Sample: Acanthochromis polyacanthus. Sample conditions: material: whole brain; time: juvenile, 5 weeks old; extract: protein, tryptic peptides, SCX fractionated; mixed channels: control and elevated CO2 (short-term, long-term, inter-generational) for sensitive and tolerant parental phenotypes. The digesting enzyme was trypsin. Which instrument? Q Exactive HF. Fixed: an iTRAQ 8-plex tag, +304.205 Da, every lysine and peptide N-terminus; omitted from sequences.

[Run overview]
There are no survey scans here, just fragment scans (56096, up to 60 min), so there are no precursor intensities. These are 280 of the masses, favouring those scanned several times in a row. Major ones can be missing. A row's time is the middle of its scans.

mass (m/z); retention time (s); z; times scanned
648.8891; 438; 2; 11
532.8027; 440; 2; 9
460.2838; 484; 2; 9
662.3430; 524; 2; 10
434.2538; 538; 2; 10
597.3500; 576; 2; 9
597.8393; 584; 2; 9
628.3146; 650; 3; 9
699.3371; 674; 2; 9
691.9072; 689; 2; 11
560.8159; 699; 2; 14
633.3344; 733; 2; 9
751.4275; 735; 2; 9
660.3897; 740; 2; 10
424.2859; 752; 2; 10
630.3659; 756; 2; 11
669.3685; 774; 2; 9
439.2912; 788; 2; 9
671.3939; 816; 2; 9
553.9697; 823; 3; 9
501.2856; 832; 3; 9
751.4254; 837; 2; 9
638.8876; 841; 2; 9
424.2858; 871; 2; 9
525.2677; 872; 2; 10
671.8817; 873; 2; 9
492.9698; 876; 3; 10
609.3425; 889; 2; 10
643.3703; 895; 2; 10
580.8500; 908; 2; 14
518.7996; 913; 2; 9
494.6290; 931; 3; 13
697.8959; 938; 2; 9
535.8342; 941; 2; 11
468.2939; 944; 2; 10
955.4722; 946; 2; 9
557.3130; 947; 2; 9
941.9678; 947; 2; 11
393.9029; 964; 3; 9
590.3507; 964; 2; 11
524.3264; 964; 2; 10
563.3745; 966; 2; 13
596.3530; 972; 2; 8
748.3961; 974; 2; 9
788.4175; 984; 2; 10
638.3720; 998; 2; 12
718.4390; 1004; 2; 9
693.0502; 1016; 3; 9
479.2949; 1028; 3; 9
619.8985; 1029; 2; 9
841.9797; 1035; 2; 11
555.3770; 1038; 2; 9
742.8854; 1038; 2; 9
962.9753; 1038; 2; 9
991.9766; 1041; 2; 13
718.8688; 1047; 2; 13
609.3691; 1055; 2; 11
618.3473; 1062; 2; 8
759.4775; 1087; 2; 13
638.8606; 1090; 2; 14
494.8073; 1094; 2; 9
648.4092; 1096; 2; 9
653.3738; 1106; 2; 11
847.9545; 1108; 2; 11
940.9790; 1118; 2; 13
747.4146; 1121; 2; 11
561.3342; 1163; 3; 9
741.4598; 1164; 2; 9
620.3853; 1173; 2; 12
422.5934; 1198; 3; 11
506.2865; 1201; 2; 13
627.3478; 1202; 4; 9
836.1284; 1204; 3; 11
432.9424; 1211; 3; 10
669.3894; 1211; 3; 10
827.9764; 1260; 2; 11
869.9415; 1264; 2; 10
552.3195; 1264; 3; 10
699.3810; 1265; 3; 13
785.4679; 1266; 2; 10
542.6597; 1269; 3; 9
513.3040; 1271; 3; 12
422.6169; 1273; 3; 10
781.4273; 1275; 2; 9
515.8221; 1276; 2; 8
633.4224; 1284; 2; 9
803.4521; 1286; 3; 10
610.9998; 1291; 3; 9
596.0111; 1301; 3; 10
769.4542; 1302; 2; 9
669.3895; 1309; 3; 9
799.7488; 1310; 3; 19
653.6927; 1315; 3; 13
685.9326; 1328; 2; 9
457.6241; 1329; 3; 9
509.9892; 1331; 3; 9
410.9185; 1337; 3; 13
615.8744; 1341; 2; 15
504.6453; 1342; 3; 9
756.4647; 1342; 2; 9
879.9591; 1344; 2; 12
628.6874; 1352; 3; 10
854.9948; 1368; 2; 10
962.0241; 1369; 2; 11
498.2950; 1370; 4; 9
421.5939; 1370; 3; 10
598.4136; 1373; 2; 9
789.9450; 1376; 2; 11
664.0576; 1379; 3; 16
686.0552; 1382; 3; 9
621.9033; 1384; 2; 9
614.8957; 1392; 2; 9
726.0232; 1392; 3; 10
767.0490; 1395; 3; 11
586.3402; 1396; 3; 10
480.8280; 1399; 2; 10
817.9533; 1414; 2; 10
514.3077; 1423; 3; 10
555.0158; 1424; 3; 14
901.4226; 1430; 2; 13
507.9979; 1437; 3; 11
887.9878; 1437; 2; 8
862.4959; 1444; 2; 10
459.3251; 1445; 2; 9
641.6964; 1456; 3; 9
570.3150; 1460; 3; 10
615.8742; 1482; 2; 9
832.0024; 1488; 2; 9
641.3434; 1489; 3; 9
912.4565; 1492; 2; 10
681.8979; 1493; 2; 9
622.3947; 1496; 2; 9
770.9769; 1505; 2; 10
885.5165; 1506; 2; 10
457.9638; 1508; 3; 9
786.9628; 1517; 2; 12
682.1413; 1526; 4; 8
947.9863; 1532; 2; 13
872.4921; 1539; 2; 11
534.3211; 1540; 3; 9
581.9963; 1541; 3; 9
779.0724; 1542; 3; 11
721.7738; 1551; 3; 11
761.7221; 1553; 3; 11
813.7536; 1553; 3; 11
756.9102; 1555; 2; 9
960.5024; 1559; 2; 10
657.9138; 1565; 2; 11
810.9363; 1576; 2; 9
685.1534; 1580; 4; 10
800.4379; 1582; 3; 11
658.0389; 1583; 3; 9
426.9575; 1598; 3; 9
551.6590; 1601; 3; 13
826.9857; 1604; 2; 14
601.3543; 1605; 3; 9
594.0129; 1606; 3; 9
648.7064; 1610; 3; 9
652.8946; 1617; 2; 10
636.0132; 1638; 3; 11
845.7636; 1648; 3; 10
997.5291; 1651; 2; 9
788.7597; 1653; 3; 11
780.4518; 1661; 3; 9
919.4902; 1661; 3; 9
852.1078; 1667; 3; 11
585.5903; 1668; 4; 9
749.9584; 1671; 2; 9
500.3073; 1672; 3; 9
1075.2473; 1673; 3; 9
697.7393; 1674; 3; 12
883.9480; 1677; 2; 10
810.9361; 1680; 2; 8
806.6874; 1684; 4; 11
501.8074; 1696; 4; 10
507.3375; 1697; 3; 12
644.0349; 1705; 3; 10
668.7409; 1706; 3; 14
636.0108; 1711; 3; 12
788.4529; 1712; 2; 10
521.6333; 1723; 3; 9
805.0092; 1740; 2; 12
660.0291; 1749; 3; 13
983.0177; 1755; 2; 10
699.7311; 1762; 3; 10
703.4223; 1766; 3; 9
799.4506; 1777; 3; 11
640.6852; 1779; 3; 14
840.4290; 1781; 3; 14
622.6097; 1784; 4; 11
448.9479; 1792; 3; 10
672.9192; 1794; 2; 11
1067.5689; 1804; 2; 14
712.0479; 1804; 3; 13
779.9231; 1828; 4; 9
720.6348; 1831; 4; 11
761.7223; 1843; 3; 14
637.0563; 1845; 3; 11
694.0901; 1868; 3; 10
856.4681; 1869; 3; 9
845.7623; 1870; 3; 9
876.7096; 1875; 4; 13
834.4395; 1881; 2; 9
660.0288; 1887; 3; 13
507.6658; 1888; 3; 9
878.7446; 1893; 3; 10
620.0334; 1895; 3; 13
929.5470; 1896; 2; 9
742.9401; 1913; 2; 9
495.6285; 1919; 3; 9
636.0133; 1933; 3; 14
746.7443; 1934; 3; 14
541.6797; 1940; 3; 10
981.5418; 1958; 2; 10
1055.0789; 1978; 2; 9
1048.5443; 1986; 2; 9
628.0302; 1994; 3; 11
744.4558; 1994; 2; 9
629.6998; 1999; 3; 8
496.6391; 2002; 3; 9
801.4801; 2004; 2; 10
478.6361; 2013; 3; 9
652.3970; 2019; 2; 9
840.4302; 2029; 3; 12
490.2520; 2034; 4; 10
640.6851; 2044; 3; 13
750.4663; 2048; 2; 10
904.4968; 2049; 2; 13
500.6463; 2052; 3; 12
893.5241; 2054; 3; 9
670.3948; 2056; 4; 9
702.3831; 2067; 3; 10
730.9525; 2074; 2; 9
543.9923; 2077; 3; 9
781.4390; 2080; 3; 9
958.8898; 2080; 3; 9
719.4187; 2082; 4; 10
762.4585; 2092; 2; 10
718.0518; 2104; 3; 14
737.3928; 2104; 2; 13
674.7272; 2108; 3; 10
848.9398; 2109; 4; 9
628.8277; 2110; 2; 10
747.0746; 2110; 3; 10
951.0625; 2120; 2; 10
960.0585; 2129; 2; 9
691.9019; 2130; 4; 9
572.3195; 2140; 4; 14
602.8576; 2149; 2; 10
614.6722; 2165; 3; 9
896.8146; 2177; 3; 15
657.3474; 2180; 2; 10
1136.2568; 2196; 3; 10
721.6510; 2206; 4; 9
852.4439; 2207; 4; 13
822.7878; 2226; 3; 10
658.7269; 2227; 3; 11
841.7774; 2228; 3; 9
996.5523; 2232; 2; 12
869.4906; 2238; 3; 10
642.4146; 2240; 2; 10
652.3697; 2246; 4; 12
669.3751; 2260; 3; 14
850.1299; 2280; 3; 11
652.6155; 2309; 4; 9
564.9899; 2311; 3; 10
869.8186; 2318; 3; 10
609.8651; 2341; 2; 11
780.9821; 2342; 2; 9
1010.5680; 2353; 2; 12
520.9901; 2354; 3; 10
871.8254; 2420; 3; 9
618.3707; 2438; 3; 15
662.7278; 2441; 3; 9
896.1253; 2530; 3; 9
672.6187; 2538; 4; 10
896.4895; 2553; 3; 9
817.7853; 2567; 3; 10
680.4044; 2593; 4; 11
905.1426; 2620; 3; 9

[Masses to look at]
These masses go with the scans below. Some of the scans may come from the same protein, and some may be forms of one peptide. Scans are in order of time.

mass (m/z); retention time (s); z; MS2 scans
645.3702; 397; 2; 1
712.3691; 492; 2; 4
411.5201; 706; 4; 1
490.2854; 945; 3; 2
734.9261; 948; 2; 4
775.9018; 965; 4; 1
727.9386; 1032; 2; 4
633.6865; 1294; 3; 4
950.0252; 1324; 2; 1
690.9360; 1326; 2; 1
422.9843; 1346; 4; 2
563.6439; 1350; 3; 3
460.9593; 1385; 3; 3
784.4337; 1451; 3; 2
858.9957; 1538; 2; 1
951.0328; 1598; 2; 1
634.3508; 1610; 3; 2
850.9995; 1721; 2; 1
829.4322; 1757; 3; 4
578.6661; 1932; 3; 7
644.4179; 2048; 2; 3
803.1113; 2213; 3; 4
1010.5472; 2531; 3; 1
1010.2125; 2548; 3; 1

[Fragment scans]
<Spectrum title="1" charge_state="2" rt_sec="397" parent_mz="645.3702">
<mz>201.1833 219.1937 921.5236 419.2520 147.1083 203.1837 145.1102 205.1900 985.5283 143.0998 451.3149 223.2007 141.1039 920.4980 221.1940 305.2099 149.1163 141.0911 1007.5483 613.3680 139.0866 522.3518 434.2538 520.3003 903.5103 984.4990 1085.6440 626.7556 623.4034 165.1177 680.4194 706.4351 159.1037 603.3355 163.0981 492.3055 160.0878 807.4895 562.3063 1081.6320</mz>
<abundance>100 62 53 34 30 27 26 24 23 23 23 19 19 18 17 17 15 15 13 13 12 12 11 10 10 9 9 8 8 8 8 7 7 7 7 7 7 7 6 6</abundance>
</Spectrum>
Explained peaks: 451.3149 = y1+, 522.3518 = y2+, 419.2520 = b2+, 305.2099 = intact tag
Ranking:
- GGYADAK (confidence 40%)
- M[Oxidation]SASAAK (confidence 10%)
- M[Oxidation]SAGTAK (confidence 5%)
- other (confidence 45%)
The evidence is split between these peptides.
Protein: Uncharacterized protein (A0A3Q1EY08), if the peptide is right

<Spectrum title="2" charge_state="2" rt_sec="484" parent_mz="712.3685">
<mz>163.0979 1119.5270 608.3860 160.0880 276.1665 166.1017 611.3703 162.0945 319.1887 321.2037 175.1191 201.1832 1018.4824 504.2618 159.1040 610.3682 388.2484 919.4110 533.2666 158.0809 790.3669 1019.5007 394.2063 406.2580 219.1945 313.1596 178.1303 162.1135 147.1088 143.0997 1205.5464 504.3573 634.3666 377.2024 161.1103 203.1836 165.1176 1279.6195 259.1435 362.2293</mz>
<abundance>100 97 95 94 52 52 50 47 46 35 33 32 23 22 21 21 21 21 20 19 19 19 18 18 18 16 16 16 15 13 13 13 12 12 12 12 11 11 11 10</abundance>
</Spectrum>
Explained peaks: 175.1191 = y1+, 276.1665 = y2+, 533.2666 = y4+, 790.3669 = y6+, 919.4110 = y7+, 1018.4824 = y8+, 406.2580 = b1+, 634.3666 = b3+, 259.1435 = y2-NH3+
Ranking:
- TVEQEQETR (confidence 99%)
Protein: Paralemmin-1 (A0A3Q1GEN4)

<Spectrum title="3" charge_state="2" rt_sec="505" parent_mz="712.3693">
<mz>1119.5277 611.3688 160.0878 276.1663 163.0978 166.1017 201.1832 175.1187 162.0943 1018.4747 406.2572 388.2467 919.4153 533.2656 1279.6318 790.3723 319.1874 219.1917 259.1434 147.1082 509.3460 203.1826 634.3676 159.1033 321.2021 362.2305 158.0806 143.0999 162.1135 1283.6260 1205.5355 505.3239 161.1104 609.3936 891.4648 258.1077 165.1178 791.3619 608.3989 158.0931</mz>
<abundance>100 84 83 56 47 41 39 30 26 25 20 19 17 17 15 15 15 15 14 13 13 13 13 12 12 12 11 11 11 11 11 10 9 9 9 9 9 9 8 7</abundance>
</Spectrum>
Same precursor as scan 2 and at about the same time. Shared peaks include scan 2's b1+, b3+, y1+, y2+, y4+, y6+, y7+ and y8+.
Explained peaks: 175.1187 = y1+, 276.1663 = y2+, 533.2656 = y4+, 790.3723 = y6+, 919.4153 = y7+, 1018.4747 = y8+, 406.2572 = b1+, 505.3239 = b2+, 634.3676 = b3+, 891.4648 = b5+, 158.0931 = y1-NH3+, 259.1434 = y2-NH3+
Ranking:
- TVEQEQETR (confidence 99%)
Protein: Paralemmin-1 (A0A3Q1GEN4)

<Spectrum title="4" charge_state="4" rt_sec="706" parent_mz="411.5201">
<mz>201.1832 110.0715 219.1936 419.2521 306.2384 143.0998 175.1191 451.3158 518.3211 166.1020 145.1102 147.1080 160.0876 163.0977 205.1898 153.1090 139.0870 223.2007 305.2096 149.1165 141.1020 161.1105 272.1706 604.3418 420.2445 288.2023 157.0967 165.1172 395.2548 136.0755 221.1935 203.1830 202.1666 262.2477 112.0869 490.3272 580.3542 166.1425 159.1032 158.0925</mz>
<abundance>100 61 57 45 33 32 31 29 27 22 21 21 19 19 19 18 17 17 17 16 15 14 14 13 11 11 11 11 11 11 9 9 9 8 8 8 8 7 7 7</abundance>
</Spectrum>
Explained peaks: no assignments
Ranking: no reliable match

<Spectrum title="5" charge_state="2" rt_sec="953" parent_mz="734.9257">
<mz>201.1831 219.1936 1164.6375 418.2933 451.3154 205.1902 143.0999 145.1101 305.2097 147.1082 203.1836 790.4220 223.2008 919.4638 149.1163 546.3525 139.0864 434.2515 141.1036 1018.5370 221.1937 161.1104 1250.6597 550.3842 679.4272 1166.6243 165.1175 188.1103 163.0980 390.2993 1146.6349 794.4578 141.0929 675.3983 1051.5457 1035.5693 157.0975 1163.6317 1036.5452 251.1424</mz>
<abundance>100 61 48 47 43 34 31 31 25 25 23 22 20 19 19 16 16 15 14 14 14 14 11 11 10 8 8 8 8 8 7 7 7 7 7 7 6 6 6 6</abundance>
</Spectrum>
Explained peaks: 451.3154 = y1+, 550.3842 = y2+, 679.4272 = y3+, 794.4578 = y4+, 1051.5457 = y6+, 418.2933 = b1+, 546.3525 = b2+, 675.3983 = b3+, 790.4220 = b4+, 919.4638 = b5+, 1018.5370 = b6+, 390.2993 = a1+, 305.2097 = intact tag
Ranking:
- LQEDEVK (confidence 99%)
Protein: Paralemmin-1 (A0A3Q1GEN4)

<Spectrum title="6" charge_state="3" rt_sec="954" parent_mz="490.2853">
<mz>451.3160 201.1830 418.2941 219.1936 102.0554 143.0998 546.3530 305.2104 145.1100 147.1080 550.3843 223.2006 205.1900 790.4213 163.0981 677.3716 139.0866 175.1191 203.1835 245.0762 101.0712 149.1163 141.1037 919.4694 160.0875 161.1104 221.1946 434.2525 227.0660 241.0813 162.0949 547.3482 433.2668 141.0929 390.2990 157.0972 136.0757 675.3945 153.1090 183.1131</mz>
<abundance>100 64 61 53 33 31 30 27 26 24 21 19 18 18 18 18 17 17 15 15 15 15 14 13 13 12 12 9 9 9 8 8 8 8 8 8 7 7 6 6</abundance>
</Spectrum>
The same neutral mass as scan 5, at another charge and at about the same time. The peaks in common include that scan's b1+, b2+, b3+, b4+, b5+, y1+ and y2+.
Explained peaks: 451.3160 = y1+, 550.3843 = y2+, 418.2941 = b1+, 546.3530 = b2+, 675.3945 = b3+, 790.4213 = b4+, 919.4694 = b5+, 390.2990 = a1+, 101.0712 = Imm-Q, 102.0554 = Imm-E, 305.2104 = intact tag
Ranking:
- LQEDEVK (confidence 99%)
Protein: Paralemmin-1 (A0A3Q1GEN4)

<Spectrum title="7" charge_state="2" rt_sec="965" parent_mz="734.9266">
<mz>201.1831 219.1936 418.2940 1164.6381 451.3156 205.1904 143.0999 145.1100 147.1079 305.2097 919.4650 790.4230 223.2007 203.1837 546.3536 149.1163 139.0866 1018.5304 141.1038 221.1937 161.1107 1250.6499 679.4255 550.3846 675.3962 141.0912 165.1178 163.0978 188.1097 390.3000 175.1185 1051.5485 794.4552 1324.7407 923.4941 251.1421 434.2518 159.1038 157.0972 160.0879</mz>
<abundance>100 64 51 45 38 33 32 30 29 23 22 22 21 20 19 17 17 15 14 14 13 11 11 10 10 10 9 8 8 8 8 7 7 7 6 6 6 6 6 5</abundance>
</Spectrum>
Same precursor as scan 5 and at about the same time. The peaks in common include that scan's b4+, b5+, b6+, y1+, y2+, y3+, y4+ and y6+.
Explained peaks: 451.3156 = y1+, 550.3846 = y2+, 679.4255 = y3+, 794.4552 = y4+, 923.4941 = y5+, 1051.5485 = y6+, 418.2940 = b1+, 546.3536 = b2+, 675.3962 = b3+, 790.4230 = b4+, 919.4650 = b5+, 1018.5304 = b6+, 390.3000 = a1+, 305.2097 = intact tag
Ranking:
- LQEDEVK (confidence 99%)
Protein: Paralemmin-1 (A0A3Q1GEN4)

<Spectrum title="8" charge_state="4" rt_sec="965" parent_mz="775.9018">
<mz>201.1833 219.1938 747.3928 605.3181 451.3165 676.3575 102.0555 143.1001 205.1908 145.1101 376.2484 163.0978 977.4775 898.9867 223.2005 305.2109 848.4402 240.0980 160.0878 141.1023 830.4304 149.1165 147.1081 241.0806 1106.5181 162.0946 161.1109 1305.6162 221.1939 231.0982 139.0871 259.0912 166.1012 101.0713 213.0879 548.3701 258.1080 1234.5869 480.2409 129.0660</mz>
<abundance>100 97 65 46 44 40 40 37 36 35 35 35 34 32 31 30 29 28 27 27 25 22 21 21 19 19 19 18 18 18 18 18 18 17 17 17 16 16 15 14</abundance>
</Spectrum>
Explained peaks: 451.3165 = y1+, 376.2484 = b1+, 605.3181 = b4+, 676.3575 = b5+, 747.3928 = b6+, 848.4402 = b7+, 977.4775 = b8+, 1106.5181 = b9+, 1234.5869 = b10+, 1305.6162 = b11+, 830.4304 = b7-H2O+, 258.1080 = int(DAA), 101.0713 = Imm-Q, 102.0555 = Imm-E, 305.2109 = intact tag
Ranking:
- AGGDAATEEQAPPNGSMAEKEK (confidence 90%)
Protein: Paralemmin-1 (A0A3Q1GEN4)

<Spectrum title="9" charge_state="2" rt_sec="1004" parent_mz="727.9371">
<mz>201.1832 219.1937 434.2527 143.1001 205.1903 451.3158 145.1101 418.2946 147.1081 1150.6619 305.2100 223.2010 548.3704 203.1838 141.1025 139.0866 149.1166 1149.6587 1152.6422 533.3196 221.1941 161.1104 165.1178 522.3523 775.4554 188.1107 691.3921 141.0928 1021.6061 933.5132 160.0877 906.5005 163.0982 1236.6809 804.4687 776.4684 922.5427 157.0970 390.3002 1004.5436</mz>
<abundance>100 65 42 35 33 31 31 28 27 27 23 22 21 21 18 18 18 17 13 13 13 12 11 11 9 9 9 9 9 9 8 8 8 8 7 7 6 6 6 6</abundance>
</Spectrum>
Explained peaks: 451.3158 = y1+, 522.3523 = y2+, 922.5427 = y6+, 1021.6061 = y7+, 434.2527 = b1+, 533.3196 = b2+, 691.3921 = b4+, 804.4687 = b5+, 933.5132 = b6+, 1004.5436 = b7+, 305.2100 = intact tag
Ranking:
- EVTGIEAK (confidence 99%)
Protein: Paralemmin-1 (A0A3Q1GEN4)

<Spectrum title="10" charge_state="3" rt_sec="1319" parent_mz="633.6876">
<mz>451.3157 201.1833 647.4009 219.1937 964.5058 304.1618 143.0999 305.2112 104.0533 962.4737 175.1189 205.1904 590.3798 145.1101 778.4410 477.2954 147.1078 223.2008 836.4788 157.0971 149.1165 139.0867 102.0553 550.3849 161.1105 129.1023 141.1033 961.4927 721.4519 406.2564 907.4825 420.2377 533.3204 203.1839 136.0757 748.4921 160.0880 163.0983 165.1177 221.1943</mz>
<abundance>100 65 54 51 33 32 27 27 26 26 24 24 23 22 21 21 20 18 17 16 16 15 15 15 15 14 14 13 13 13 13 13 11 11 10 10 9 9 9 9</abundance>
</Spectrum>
Explained peaks: 451.3157 = y1+, 550.3849 = y2+, 721.4519 = y4+, 836.4788 = y5+, 406.2564 = b1+, 477.2954 = b2+, 590.3798 = b3+, 647.4009 = b4+, 778.4410 = b5+, 907.4825 = b6+, 964.5058 = b7+, 102.0553 = Imm-E, 104.0533 = Imm-M, 305.2112 = intact tag
Ranking:
- TALGMEGVDGNVK (confidence 99%)
Protein: Paralemmin-1 (A0A3Q1GEN4)

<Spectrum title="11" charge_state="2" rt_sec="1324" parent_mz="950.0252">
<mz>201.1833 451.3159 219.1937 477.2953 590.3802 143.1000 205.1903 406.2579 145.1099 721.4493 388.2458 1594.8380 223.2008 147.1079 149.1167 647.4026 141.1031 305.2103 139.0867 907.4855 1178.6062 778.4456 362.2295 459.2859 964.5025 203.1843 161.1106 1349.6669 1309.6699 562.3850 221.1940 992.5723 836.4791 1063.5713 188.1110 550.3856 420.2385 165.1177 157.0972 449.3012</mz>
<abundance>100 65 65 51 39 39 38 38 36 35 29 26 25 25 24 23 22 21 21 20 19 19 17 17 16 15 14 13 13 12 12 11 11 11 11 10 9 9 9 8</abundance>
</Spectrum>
Same neutral mass as scan 10, at another charge and at about the same time. Recurring here: that scan's b4+, b5+, b6+, b7+, y1+, y2+, y4+ and y5+.
Explained peaks: 451.3159 = y1+, 550.3856 = y2+, 721.4493 = y4+, 836.4791 = y5+, 992.5723 = y7+, 1309.6699 = y10+, 406.2579 = b1+, 477.2953 = b2+, 590.3802 = b3+, 647.4026 = b4+, 778.4456 = b5+, 907.4855 = b6+, 964.5025 = b7+, 1063.5713 = b8+, 1178.6062 = b9+, 1349.6669 = b11+, 459.2859 = b2-H2O+, 449.3012 = a2+, 562.3850 = a3+, 157.0972 = int(GV), 305.2103 = intact tag
Ranking:
- TALGMEGVDGNVK (confidence 99%)
Protein: Paralemmin-1 (A0A3Q1GEN4)

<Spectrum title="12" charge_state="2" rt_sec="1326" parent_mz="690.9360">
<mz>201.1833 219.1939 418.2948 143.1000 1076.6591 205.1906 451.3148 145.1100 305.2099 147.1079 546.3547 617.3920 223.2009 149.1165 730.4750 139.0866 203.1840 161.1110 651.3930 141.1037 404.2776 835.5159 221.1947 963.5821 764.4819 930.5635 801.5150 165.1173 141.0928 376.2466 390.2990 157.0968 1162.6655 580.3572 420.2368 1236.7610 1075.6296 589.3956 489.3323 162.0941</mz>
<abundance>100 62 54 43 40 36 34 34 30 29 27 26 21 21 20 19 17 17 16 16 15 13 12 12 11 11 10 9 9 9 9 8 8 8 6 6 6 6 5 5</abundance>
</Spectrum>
Explained peaks: 451.3148 = y1+, 580.3572 = y2+, 651.3930 = y3+, 764.4819 = y4+, 835.5159 = y5+, 963.5821 = y6+, 418.2948 = b1+, 546.3547 = b2+, 617.3920 = b3+, 730.4750 = b4+, 801.5150 = b5+, 930.5635 = b6+, 390.2990 = a1+, 589.3956 = a3+, 305.2099 = intact tag
Ranking:
- LQAIAEK (confidence 98%)
Protein: Paralemmin-1 (A0A3Q1GEN4)

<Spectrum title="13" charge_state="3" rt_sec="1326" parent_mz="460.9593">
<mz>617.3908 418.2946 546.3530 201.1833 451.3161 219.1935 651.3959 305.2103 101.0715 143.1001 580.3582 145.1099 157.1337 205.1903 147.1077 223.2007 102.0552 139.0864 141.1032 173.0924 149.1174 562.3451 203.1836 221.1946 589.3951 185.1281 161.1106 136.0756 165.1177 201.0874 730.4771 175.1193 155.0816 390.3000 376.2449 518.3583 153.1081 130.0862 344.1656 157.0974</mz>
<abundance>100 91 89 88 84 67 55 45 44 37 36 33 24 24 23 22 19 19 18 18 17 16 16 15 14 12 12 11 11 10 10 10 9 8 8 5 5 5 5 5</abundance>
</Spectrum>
Same neutral mass as scan 12, at another charge and at about the same time. The peaks in common include scan 12's b1+, b2+, b3+, b4+, y1+, y2+ and y3+.
Explained peaks: 451.3161 = y1+, 580.3582 = y2+, 651.3959 = y3+, 418.2946 = b1+, 546.3530 = b2+, 617.3908 = b3+, 730.4771 = b4+, 562.3451 = y2-H2O+, 390.3000 = a1+, 518.3583 = a2+, 589.3951 = a3+, 157.1337 = int(AI-CO), 173.0924 = int(AE-CO), 185.1281 = int(AI), 201.0874 = int(AE), 101.0715 = Imm-Q, 102.0552 = Imm-E, 305.2103 = intact tag
Ranking:
- LQAIAEK (confidence 98%)
Protein: Paralemmin-1 (A0A3Q1GEN4)

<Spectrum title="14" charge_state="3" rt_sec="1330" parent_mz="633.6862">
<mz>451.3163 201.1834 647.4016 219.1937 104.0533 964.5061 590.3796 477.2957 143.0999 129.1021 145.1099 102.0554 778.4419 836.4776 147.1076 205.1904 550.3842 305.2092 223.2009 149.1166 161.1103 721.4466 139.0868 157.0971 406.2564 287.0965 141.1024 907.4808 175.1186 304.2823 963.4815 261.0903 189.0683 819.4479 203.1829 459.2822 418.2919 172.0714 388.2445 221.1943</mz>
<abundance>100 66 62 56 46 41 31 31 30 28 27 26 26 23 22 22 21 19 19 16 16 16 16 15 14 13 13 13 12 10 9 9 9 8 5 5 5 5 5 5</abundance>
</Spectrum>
Same neutral mass as scan 11, in a different charge state and at about the same time. Shared peaks include that scan's b4+, b5+, b6+, b7+, y1+, y2+, y4+ and y5+.
Explained peaks: 451.3163 = y1+, 550.3842 = y2+, 721.4466 = y4+, 836.4776 = y5+, 406.2564 = b1+, 477.2957 = b2+, 590.3796 = b3+, 647.4016 = b4+, 778.4419 = b5+, 907.4808 = b6+, 964.5061 = b7+, 819.4479 = y5-NH3+, 459.2822 = b2-H2O+, 129.1021 = int(GV-CO), 157.0971 = int(GV), 172.0714 = int(GN), 189.0683 = int(GM), 261.0903 = int(ME), 287.0965 = int(DGN), 102.0554 = Imm-E, 104.0533 = Imm-M, 305.2092 = intact tag
Ranking:
- TALGMEGVDGNVK (confidence 99%)
Protein: Paralemmin-1 (A0A3Q1GEN4)

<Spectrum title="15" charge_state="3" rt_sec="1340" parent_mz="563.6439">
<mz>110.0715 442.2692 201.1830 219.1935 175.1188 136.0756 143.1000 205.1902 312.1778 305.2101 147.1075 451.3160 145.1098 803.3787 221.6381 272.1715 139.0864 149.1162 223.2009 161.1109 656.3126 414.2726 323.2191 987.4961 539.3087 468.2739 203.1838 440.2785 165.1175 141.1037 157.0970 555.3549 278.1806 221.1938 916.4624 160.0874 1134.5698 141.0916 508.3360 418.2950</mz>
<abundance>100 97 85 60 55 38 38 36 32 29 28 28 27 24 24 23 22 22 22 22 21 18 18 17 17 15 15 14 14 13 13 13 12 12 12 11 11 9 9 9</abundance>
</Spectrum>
Explained peaks: 175.1188 = y1+, 312.1778 = y2+, 656.3126 = y5+, 803.3787 = y6+, 916.4624 = y7+, 987.4961 = y8+, 1134.5698 = y9+, 442.2692 = b1+, 221.6381 = b1++, 555.3549 = b2+, 278.1806 = b2++, 414.2726 = a1+, 110.0715 = Imm-H, 305.2101 = intact tag
Ranking:
- HIFALFNTEHR (confidence 99%)
Protein: Dynamin 1 (A0A3Q1EL23)

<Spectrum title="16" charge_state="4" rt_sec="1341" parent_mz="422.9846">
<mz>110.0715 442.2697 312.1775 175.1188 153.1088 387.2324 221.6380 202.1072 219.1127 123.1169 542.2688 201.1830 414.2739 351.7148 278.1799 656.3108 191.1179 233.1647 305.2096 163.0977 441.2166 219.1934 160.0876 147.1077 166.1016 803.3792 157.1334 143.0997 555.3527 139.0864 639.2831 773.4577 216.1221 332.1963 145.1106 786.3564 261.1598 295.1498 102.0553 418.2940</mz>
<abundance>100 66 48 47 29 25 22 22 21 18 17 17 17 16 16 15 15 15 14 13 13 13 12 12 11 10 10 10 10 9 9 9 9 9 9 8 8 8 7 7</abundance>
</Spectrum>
The same neutral mass as scan 15, at another charge and at about the same time. Recurring here: that scan's b1+, b1++, b2+, b2++, y1+, y2+, y5+ and y6+.
Explained peaks: 175.1188 = y1+, 312.1775 = y2+, 441.2166 = y3+, 542.2688 = y4+, 656.3108 = y5+, 803.3792 = y6+, 442.2697 = b1+, 221.6380 = b1++, 555.3527 = b2+, 278.1799 = b2++, 351.7148 = b3++, 773.4577 = b4+, 387.2324 = b4++, 295.1498 = y2-NH3+, 639.2831 = y5-NH3+, 786.3564 = y6-NH3+, 414.2739 = a1+, 191.1179 = int(FA-CO), 219.1127 = int(FA), 233.1647 = int(IF-CO), 261.1598 = int(IF), 332.1963 = int(IFA), 102.0553 = Imm-E, 110.0715 = Imm-H, 305.2096 = intact tag
Ranking:
- HIFALFNTEHR (confidence 99%)
Protein: Dynamin 1 (A0A3Q1EL23)

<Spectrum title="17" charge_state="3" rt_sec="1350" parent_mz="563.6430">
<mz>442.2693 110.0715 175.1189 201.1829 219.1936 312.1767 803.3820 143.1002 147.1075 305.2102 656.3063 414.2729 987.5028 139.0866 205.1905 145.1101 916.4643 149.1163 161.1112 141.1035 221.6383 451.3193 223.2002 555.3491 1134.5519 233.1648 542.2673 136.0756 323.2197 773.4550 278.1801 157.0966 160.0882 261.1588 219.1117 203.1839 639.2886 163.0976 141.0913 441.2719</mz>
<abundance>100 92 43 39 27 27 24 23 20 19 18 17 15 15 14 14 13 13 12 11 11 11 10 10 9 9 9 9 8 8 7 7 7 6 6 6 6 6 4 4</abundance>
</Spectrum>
Same neutral mass as scan 16, in a different charge state and at about the same time. Shared peaks include scan 16's b2+, b2++, b4+, y1+, y2+, y4+, y5+ and y6+.
Explained peaks: 175.1189 = y1+, 312.1767 = y2+, 542.2673 = y4+, 656.3063 = y5+, 803.3820 = y6+, 916.4643 = y7+, 987.5028 = y8+, 1134.5519 = y9+, 442.2693 = b1+, 221.6383 = b1++, 555.3491 = b2+, 278.1801 = b2++, 773.4550 = b4+, 639.2886 = y5-NH3+, 414.2729 = a1+, 219.1117 = int(FA), 233.1648 = int(IF-CO), 261.1588 = int(IF), 110.0715 = Imm-H, 305.2102 = intact tag
Ranking:
- HIFALFNTEHR (confidence 99%)
Protein: Dynamin 1 (A0A3Q1EL23)

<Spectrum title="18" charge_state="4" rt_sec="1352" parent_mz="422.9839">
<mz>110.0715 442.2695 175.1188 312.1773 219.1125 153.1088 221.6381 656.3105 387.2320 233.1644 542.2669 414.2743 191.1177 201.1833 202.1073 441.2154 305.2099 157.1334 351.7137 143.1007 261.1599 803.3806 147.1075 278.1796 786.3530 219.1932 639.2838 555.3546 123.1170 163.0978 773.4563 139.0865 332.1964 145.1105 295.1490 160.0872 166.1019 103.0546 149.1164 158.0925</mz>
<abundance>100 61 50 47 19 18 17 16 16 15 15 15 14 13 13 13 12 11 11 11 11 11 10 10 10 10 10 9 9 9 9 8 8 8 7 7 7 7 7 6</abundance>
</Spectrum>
The same neutral mass as scan 17, in a different charge state and at about the same time. Recurring here: scan 17's b2+, b2++, b4+, y1+, y2+, y4+, y5+ and y6+.
Explained peaks: 175.1188 = y1+, 312.1773 = y2+, 441.2154 = y3+, 542.2669 = y4+, 656.3105 = y5+, 803.3806 = y6+, 442.2695 = b1+, 221.6381 = b1++, 555.3546 = b2+, 278.1796 = b2++, 351.7137 = b3++, 773.4563 = b4+, 387.2320 = b4++, 158.0925 = y1-NH3+, 295.1490 = y2-NH3+, 639.2838 = y5-NH3+, 786.3530 = y6-NH3+, 414.2743 = a1+, 191.1177 = int(FA-CO), 219.1125 = int(FA), 233.1644 = int(IF-CO), 261.1599 = int(IF), 332.1964 = int(IFA), 110.0715 = Imm-H, 305.2099 = intact tag
Ranking:
- HIFALFNTEHR (confidence 99%)
Protein: Dynamin 1 (A0A3Q1EL23)

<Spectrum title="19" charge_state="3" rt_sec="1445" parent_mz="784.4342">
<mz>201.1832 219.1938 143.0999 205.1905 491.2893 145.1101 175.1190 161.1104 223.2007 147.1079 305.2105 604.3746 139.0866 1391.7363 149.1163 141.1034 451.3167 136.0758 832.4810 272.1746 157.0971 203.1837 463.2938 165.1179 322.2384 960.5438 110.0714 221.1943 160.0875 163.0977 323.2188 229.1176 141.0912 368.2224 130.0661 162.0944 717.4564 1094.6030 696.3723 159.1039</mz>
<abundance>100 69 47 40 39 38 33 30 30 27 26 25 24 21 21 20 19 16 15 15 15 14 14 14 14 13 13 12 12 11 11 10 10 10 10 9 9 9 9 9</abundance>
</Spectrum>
Explained peaks: 175.1190 = y1+, 1094.6030 = y6+, 1391.7363 = y9+, 696.3723 = y9++, 491.2893 = b1+, 604.3746 = b2+, 717.4564 = b3+, 832.4810 = b4+, 960.5438 = b6+, 463.2938 = a1+, 305.2105 = intact tag
Ranking:
- WLLDGAPAEEETQKR (confidence 99%)
Protein: Paralemmin-1 (A0A3Q1GEN4)

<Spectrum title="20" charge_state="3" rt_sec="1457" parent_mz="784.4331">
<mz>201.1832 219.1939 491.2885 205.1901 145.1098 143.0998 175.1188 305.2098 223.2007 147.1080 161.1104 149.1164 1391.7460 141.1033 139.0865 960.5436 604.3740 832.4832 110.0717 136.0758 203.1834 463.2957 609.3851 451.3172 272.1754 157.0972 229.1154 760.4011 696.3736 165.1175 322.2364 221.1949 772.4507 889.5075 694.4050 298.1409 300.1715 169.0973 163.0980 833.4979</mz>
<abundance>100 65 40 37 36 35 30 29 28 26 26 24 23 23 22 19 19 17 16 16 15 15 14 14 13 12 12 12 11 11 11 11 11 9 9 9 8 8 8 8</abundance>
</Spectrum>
Same precursor as scan 19 and at about the same time. The peaks in common include that scan's b1+, b2+, b4+, b6+, y1+, y9+ and y9++.
Explained peaks: 175.1188 = y1+, 1391.7460 = y9+, 696.3736 = y9++, 760.4011 = y11++, 491.2885 = b1+, 604.3740 = b2+, 832.4832 = b4+, 889.5075 = b5+, 960.5436 = b6+, 463.2957 = a1+, 298.1409 = int(PAE), 305.2098 = intact tag
Ranking:
- WLLDGAPAEEETQKR (confidence 90%)
Protein: Paralemmin-1 (A0A3Q1GEN4)

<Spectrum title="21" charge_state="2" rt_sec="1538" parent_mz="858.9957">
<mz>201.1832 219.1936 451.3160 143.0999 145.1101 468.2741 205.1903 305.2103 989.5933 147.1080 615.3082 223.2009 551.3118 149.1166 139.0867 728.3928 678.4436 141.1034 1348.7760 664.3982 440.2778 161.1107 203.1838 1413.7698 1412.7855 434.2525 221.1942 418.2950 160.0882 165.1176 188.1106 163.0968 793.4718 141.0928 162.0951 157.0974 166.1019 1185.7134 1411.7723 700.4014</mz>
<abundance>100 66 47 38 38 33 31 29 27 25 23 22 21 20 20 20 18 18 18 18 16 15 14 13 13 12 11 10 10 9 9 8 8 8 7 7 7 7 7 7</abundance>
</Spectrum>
Explained peaks: 451.3160 = y1+, 678.4436 = y3+, 793.4718 = y4+, 989.5933 = y6+, 468.2741 = b1+, 615.3082 = b2+, 728.3928 = b3+, 1185.7134 = y8-CH4SO+, 551.3118 = b2-CH4SO+, 664.3982 = b3-CH4SO+, 440.2778 = a1+, 700.4014 = a3+, 305.2103 = intact tag
Ranking:
- YM[Oxidation]LPVDNLK (confidence 99%)
Protein: Dynamin 1 (A0A3Q1EL23)

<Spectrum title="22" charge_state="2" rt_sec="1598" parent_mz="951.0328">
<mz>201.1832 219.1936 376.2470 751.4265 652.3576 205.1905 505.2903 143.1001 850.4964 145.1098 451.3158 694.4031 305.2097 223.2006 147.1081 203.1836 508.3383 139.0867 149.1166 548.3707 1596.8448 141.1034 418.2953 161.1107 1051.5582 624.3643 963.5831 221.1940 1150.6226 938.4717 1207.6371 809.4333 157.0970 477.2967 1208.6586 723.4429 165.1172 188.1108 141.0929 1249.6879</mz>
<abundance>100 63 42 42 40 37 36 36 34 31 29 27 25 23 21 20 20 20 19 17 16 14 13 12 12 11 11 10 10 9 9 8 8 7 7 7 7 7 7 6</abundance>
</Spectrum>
Explained peaks: 451.3158 = y1+, 508.3383 = y2+, 694.4031 = y4+, 809.4333 = y5+, 938.4717 = y6+, 1051.5582 = y7+, 1150.6226 = y8+, 1249.6879 = y9+, 376.2470 = b1+, 505.2903 = b2+, 652.3576 = b3+, 751.4265 = b4+, 850.4964 = b5+, 963.5831 = b6+, 1207.6371 = b8+, 477.2967 = a2+, 624.3643 = a3+, 305.2097 = intact tag
Ranking:
- AEFVVIEDGEGK (confidence 90%)
Protein: Paralemmin-1 (A0A3Q1GEN4)

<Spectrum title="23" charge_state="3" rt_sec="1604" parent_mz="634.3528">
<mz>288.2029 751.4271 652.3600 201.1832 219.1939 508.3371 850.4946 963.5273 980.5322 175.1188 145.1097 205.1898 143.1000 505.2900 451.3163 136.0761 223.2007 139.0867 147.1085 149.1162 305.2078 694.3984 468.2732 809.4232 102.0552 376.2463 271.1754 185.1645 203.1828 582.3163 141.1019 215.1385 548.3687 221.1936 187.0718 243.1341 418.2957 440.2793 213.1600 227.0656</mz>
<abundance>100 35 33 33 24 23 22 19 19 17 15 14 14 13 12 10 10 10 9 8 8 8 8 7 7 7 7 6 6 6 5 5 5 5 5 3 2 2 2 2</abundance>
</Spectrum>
The same neutral mass as scan 22, in a different charge state and at about the same time. The peaks in common include that scan's b2+, b3+, b4+, b5+, y1+, y2+, y4+ and y5+.
Explained peaks: 451.3163 = y1+, 508.3371 = y2+, 694.3984 = y4+, 809.4232 = y5+, 376.2463 = b1+, 505.2900 = b2+, 652.3600 = b3+, 751.4271 = b4+, 850.4946 = b5+, 102.0552 = Imm-E
Ranking:
- AEFVVIEDGEGK (confidence 99%)
Protein: Paralemmin-1 (A0A3Q1GEN4)

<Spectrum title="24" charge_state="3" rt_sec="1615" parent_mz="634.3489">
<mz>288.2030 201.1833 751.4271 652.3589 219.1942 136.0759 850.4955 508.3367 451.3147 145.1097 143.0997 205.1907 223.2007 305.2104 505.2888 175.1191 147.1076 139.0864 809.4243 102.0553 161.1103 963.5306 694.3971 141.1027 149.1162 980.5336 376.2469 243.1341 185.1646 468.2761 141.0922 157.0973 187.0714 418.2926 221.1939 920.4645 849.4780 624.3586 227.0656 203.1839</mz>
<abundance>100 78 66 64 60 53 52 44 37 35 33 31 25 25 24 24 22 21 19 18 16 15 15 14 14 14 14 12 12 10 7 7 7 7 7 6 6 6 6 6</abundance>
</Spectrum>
The same precursor as scan 23 and at about the same time. The peaks in common include that scan's b2+, b3+, b4+, b5+, y1+, y2+, y4+ and y5+.
Explained peaks: 451.3147 = y1+, 508.3367 = y2+, 694.3971 = y4+, 809.4243 = y5+, 376.2469 = b1+, 505.2888 = b2+, 652.3589 = b3+, 751.4271 = b4+, 850.4955 = b5+, 920.4645 = y6-H2O+, 624.3586 = a3+, 102.0553 = Imm-E, 305.2104 = intact tag
Ranking:
- AEFVVIEDGEGK (confidence 90%)
Protein: Paralemmin-1 (A0A3Q1GEN4)

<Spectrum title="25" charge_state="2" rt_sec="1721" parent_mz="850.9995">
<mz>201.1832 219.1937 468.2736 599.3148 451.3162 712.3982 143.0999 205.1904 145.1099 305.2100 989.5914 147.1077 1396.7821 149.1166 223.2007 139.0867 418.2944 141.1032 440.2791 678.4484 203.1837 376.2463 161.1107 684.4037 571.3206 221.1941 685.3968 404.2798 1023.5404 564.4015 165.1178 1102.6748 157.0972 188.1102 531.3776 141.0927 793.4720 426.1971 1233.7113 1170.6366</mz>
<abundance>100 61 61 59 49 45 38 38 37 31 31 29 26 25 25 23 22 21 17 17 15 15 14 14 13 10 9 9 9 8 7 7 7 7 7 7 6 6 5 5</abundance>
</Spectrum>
Against scan 21, this peptide measures about 15.99 Da lighter. The peaks in common include that scan's b1+, y1+, y3+, y4+ and y6+. Moved by the same mass: scan 21's b2+ to 599.3148, b3+ to 712.3982.
Explained peaks: 451.3162 = y1+, 564.4015 = y2+, 678.4484 = y3+, 793.4720 = y4+, 989.5914 = y6+, 1102.6748 = y7+, 1233.7113 = y8+, 468.2736 = b1+, 599.3148 = b2+, 712.3982 = b3+, 1023.5404 = b6+, 440.2791 = a1+, 571.3206 = a2+, 684.4037 = a3+, 426.1971 = int(PVDN), 305.2100 = intact tag
Ranking:
- YMLPVDNLK (confidence 99%)
Protein: Dynamin 1 (A0A3Q1EL23)

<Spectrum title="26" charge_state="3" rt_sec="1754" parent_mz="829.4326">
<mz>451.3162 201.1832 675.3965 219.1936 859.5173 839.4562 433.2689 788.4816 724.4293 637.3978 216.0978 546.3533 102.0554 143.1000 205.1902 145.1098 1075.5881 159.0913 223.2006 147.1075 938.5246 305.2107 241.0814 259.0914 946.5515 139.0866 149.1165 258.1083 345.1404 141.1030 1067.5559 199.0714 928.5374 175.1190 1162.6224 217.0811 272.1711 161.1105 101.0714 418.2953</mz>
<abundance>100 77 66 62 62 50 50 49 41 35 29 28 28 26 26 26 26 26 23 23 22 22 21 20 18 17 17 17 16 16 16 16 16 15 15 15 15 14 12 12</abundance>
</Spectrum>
Explained peaks: 451.3162 = y1+, 637.3978 = y2+, 724.4293 = y3+, 839.4562 = y4+, 938.5246 = y5+, 1067.5559 = y6+, 433.2689 = b1+, 546.3533 = b2+, 675.3965 = b3+, 788.4816 = b4+, 859.5173 = b5+, 946.5515 = b6+, 1075.5881 = b7+, 1162.6224 = b8+, 928.5374 = b6-H2O+, 199.0714 = int(SE-H2O), 216.0978 = int(SQ), 217.0811 = int(SE), 241.0814 = int(EE-H2O), 258.1083 = int(QE), 259.0914 = int(EE), 345.1404 = int(ESQ), 101.0714 = Imm-Q, 102.0554 = Imm-E, 159.0913 = Imm-W, 305.2107 = intact tag
Ranking:
- QLELASESQEEVDSWK (confidence 99%)
Protein: Dynamin 1 (A0A3Q1EL23)

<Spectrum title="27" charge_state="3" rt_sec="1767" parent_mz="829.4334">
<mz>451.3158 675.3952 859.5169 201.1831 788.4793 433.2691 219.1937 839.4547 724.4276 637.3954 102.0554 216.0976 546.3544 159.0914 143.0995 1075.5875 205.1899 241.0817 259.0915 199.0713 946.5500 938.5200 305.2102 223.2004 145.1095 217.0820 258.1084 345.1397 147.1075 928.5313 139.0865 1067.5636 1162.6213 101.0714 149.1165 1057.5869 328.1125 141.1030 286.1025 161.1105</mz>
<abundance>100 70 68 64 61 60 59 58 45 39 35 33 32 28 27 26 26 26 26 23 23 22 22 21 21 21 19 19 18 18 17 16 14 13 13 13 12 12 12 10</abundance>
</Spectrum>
The same precursor as scan 26 and at about the same time. Shared peaks include that scan's b7+, b8+, y1+, y2+, y3+, y4+, y5+ and y6+.
Explained peaks: 451.3158 = y1+, 637.3954 = y2+, 724.4276 = y3+, 839.4547 = y4+, 938.5200 = y5+, 1067.5636 = y6+, 433.2691 = b1+, 546.3544 = b2+, 675.3952 = b3+, 788.4793 = b4+, 859.5169 = b5+, 946.5500 = b6+, 1075.5875 = b7+, 1162.6213 = b8+, 928.5313 = b6-H2O+, 1057.5869 = b7-H2O+, 199.0713 = int(SE-H2O), 216.0976 = int(SQ), 217.0820 = int(SE), 241.0817 = int(EE-H2O), 258.1084 = int(QE), 259.0915 = int(EE), 345.1397 = int(ESQ), 101.0714 = Imm-Q, 102.0554 = Imm-E, 159.0914 = Imm-W, 305.2102 = intact tag
Ranking:
- QLELASESQEEVDSWK (confidence 99%)
Protein: Dynamin 1 (A0A3Q1EL23)

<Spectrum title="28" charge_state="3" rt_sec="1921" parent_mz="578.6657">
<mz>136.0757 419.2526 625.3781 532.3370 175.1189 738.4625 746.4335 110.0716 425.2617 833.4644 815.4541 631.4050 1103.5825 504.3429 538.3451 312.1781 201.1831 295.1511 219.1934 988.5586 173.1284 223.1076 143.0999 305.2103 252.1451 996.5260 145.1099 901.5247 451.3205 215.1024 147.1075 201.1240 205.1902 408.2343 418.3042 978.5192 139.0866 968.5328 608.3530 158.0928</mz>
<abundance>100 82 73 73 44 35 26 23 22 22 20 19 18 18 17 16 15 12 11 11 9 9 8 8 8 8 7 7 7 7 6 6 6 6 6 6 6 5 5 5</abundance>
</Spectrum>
Explained peaks: 175.1189 = y1+, 312.1781 = y2+, 425.2617 = y3+, 538.3451 = y4+, 625.3781 = y5+, 738.4625 = y6+, 901.5247 = y7+, 988.5586 = y8+, 1103.5825 = y9+, 419.2526 = b1+, 532.3370 = b2+, 631.4050 = b3+, 746.4335 = b4+, 833.4644 = b5+, 996.5260 = b6+, 158.0928 = y1-NH3+, 295.1511 = y2-NH3+, 408.2343 = y3-NH3+, 608.3530 = y5-NH3+, 815.4541 = b5-H2O+, 978.5192 = b6-H2O+, 504.3429 = a2+, 968.5328 = a6+, 173.1284 = int(LS-CO), 201.1240 = int(LS), 215.1024 = int(VD), 110.0716 = Imm-H, 136.0757 = Imm-Y, 305.2103 = intact tag
Ranking:
- NLVDSYLSIIHR (confidence 99%)
Protein: Dynamin 1 (A0A3Q1EL23)

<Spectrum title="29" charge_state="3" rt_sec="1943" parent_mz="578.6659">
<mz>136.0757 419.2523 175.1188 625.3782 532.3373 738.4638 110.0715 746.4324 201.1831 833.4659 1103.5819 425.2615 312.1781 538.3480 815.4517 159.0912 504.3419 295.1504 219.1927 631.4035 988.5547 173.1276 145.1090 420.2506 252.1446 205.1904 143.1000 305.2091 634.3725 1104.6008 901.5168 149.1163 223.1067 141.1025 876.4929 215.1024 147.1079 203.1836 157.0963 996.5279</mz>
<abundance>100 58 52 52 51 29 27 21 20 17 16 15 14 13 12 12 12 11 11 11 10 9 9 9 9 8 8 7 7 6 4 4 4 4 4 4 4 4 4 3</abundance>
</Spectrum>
Same precursor as scan 28 and at about the same time. Shared peaks include that scan's y2+, y3+, y4+, y5+, y6+, y7+, y8+ and y9+.
Explained peaks: 175.1188 = y1+, 312.1781 = y2+, 425.2615 = y3+, 538.3480 = y4+, 625.3782 = y5+, 738.4638 = y6+, 901.5168 = y7+, 988.5547 = y8+, 1103.5819 = y9+, 419.2523 = b1+, 532.3373 = b2+, 631.4035 = b3+, 746.4324 = b4+, 833.4659 = b5+, 996.5279 = b6+, 295.1504 = y2-NH3+, 815.4517 = b5-H2O+, 504.3419 = a2+, 215.1024 = int(VD), 110.0715 = Imm-H, 136.0757 = Imm-Y, 305.2091 = intact tag
Ranking:
- NLVDSYLSIIHR (confidence 99%)
Protein: Dynamin 1 (A0A3Q1EL23)

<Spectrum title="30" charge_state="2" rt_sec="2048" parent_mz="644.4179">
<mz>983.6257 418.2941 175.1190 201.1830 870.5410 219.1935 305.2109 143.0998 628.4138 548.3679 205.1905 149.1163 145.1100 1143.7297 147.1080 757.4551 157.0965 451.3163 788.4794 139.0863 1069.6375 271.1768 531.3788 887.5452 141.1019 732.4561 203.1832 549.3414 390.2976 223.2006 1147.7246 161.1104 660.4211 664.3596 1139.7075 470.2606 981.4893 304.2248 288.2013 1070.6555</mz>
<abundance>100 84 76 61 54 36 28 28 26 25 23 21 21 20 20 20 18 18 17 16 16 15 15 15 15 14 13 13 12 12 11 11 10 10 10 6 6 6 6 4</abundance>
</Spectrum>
Explained peaks: 175.1190 = y1+, 288.2013 = y2+, 628.4138 = y5+, 757.4551 = y6+, 870.5410 = y7+, 418.2941 = b1+, 531.3788 = b2+, 660.4211 = b3+, 788.4794 = b4+, 887.5452 = b5+, 271.1768 = y2-NH3+, 390.2976 = a1+, 470.2606 = int(LEQV), 305.2109 = intact tag
Ranking:
- LLEQVILR (confidence 99%)
Protein: Paralemmin-1 (A0A3Q1GEN4)

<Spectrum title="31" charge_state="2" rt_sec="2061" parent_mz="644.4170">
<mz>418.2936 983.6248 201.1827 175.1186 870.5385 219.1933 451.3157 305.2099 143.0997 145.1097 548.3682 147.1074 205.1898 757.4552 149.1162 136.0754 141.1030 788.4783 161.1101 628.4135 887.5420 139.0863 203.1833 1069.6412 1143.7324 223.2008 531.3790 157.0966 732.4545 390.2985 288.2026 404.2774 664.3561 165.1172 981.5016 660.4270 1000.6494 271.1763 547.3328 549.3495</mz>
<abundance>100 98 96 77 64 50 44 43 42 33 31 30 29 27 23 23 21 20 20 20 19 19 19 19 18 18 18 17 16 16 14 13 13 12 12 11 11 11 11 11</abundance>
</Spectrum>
Same precursor as scan 30 and at about the same time. Recurring here: scan 30's b3+, b4+, b5+, y1+, y2+, y5+, y6+ and y7+.
Explained peaks: 175.1186 = y1+, 288.2026 = y2+, 628.4135 = y5+, 757.4552 = y6+, 870.5385 = y7+, 418.2936 = b1+, 531.3790 = b2+, 660.4270 = b3+, 788.4783 = b4+, 887.5420 = b5+, 271.1763 = y2-NH3+, 390.2985 = a1+, 305.2099 = intact tag
Ranking:
- LLEQVILR (confidence 99%)
Protein: Paralemmin-1 (A0A3Q1GEN4)

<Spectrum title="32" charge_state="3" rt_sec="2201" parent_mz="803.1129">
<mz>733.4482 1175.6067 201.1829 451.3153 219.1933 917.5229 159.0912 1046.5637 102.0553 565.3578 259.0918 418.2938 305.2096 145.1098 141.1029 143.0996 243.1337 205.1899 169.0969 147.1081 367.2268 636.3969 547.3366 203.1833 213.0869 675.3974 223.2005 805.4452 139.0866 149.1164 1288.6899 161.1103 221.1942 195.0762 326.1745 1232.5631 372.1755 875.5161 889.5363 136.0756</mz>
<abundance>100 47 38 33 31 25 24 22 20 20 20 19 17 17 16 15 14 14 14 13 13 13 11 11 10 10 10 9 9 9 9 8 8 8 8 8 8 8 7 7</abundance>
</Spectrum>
Explained peaks: 451.3153 = y1+, 565.3578 = y2+, 636.3969 = y3+, 733.4482 = y4+, 367.2268 = y4++, 889.5363 = y6+, 418.2938 = b1+, 547.3366 = b2+, 675.3974 = b3+, 917.5229 = b5+, 1046.5637 = b6+, 1175.6067 = b7+, 1288.6899 = b8+, 141.1029 = int(PA-CO), 169.0969 = int(PA), 243.1337 = int(EI), 259.0918 = int(EE), 372.1755 = int(EIE), 102.0553 = Imm-E, 305.2096 = intact tag
Ranking:
- LEQEIEELETGVPANK (confidence 99%)
Protein: Paralemmin-1 (A0A3Q1GEN4)

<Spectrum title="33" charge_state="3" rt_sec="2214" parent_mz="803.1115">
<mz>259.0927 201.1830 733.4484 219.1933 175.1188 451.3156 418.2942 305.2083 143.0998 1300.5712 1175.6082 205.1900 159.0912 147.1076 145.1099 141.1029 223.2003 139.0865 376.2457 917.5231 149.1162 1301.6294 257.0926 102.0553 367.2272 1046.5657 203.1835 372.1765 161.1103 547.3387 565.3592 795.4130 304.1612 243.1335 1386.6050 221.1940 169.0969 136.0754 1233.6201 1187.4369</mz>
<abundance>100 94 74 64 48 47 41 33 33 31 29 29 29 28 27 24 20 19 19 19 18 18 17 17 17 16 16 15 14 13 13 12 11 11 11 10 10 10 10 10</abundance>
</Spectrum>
The same precursor as scan 32 and at about the same time. Recurring here: scan 32's b2+, b5+, b6+, b7+, y1+, y2+, y4+ and y4++.
Explained peaks: 451.3156 = y1+, 565.3592 = y2+, 733.4484 = y4+, 367.2272 = y4++, 418.2942 = b1+, 547.3387 = b2+, 917.5231 = b5+, 1046.5657 = b6+, 1175.6082 = b7+, 372.1765 = int(EIE), 102.0553 = Imm-E
Ranking:
- LEQEIEELETGVPANK (confidence 99%)
Protein: Paralemmin-1 (A0A3Q1GEN4)

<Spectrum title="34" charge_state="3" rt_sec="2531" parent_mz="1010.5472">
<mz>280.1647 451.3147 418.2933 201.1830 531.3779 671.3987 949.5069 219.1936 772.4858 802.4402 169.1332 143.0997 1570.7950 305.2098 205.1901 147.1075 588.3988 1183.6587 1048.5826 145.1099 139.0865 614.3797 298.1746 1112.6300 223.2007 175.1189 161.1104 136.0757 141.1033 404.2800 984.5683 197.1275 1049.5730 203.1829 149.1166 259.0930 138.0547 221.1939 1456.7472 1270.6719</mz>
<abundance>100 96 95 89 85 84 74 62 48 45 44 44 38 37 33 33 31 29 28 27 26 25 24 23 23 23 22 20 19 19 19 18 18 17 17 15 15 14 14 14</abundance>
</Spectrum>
Explained peaks: 451.3147 = y1+, 614.3797 = y2+, 671.3987 = y3+, 802.4402 = y4+, 949.5069 = y5+, 1048.5826 = y6+, 418.2933 = b1+, 531.3779 = b2+, 588.3988 = b3+, 772.4858 = b5+, 984.5683 = b7+, 1112.6300 = b8+, 1183.6587 = b9+, 1270.6719 = b10+, 1456.7472 = b12+, 1570.7950 = b13+, 169.1332 = int(PV-CO), 197.1275 = int(PV), 280.1647 = int(PVT-H2O), 298.1746 = int(PVT), 136.0757 = Imm-Y, 305.2098 = intact tag
Ranking:
- LLGPSPDQASADNPVTLVFMGYK picked at isotope +1 (confidence 99%)
Protein: Paralemmin-1 (A0A3Q1GEN4)

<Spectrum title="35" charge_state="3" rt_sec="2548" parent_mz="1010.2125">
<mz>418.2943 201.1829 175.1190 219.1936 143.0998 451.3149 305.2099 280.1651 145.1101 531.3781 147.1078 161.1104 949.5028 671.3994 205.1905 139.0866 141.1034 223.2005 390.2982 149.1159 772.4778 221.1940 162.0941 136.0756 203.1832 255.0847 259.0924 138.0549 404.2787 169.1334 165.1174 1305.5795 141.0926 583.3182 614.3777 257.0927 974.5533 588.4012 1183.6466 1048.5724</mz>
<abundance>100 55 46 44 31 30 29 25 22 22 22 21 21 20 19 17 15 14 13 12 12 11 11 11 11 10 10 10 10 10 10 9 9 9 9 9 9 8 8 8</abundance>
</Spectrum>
Explained peaks: 451.3149 = y1+, 614.3777 = y2+, 671.3994 = y3+, 949.5028 = y5+, 1048.5724 = y6+, 418.2943 = b1+, 531.3781 = b2+, 588.4012 = b3+, 772.4778 = b5+, 1183.6466 = b9+, 390.2982 = a1+, 136.0756 = Imm-Y, 305.2099 = intact tag
Ranking:
- LLGPSPDQASADNPVTLVFMGYK (confidence 90%)
Protein: Paralemmin-1 (A0A3Q1GEN4)

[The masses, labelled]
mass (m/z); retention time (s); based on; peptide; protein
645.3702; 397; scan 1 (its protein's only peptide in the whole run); GGYADAK (only a guess); Uncharacterized protein (A0A3Q1EY08), if the peptide is right (rests on one peptide)
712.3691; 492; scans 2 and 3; TVEQEQETR; Paralemmin-1 (A0A3Q1GEN4)
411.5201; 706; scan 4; unlabelled; -
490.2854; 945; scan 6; LQEDEVK; Paralemmin-1 (A0A3Q1GEN4)
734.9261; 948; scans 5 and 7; LQEDEVK; Paralemmin-1 (A0A3Q1GEN4)
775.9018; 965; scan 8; AGGDAATEEQAPPNGSMAEKEK; Paralemmin-1 (A0A3Q1GEN4)
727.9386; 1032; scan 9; EVTGIEAK; Paralemmin-1 (A0A3Q1GEN4)
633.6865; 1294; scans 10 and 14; TALGMEGVDGNVK; Paralemmin-1 (A0A3Q1GEN4)
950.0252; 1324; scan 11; TALGMEGVDGNVK; Paralemmin-1 (A0A3Q1GEN4)
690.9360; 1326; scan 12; LQAIAEK; Paralemmin-1 (A0A3Q1GEN4)
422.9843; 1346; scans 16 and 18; HIFALFNTEHR; Dynamin 1 (A0A3Q1EL23)
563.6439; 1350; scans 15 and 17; HIFALFNTEHR; Dynamin 1 (A0A3Q1EL23)
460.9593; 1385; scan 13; LQAIAEK; Paralemmin-1 (A0A3Q1GEN4)
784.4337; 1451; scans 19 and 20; WLLDGAPAEEETQKR; Paralemmin-1 (A0A3Q1GEN4)
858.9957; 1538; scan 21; YM[Oxidation]LPVDNLK; Dynamin 1 (A0A3Q1EL23)
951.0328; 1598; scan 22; AEFVVIEDGEGK; Paralemmin-1 (A0A3Q1GEN4)
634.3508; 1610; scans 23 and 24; AEFVVIEDGEGK; Paralemmin-1 (A0A3Q1GEN4)
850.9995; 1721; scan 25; YMLPVDNLK; Dynamin 1 (A0A3Q1EL23)
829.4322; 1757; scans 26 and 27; QLELASESQEEVDSWK; Dynamin 1 (A0A3Q1EL23)
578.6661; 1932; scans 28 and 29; NLVDSYLSIIHR; Dynamin 1 (A0A3Q1EL23)
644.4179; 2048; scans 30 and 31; LLEQVILR; Paralemmin-1 (A0A3Q1GEN4)
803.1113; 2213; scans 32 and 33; LEQEIEELETGVPANK; Paralemmin-1 (A0A3Q1GEN4)
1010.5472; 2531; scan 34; LLGPSPDQASADNPVTLVFMGYK picked at isotope +1; Paralemmin-1 (A0A3Q1GEN4)
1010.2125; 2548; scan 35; LLGPSPDQASADNPVTLVFMGYK; Paralemmin-1 (A0A3Q1GEN4)

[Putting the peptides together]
- Scans 2, 3, 5, 6, 7, 8, 9, 10, 11, 12, 13, 14, 19, 20, 22, 23, 24, 30, 31, 32, 33, 34 and 35: 11 peptides of Paralemmin-1 (A0A3Q1GEN4). These scans cover residues 10-16, 49-70, 73-96 and 119-205 of its 228 residues.
- Scans 15, 16, 17, 18, 21, 25, 26, 27, 28 and 29: 4 peptides of Dynamin 1 (A0A3Q1EL23). These scans cover residues 155-163, 176-186, 194-209 and 246-257 of its 416 residues.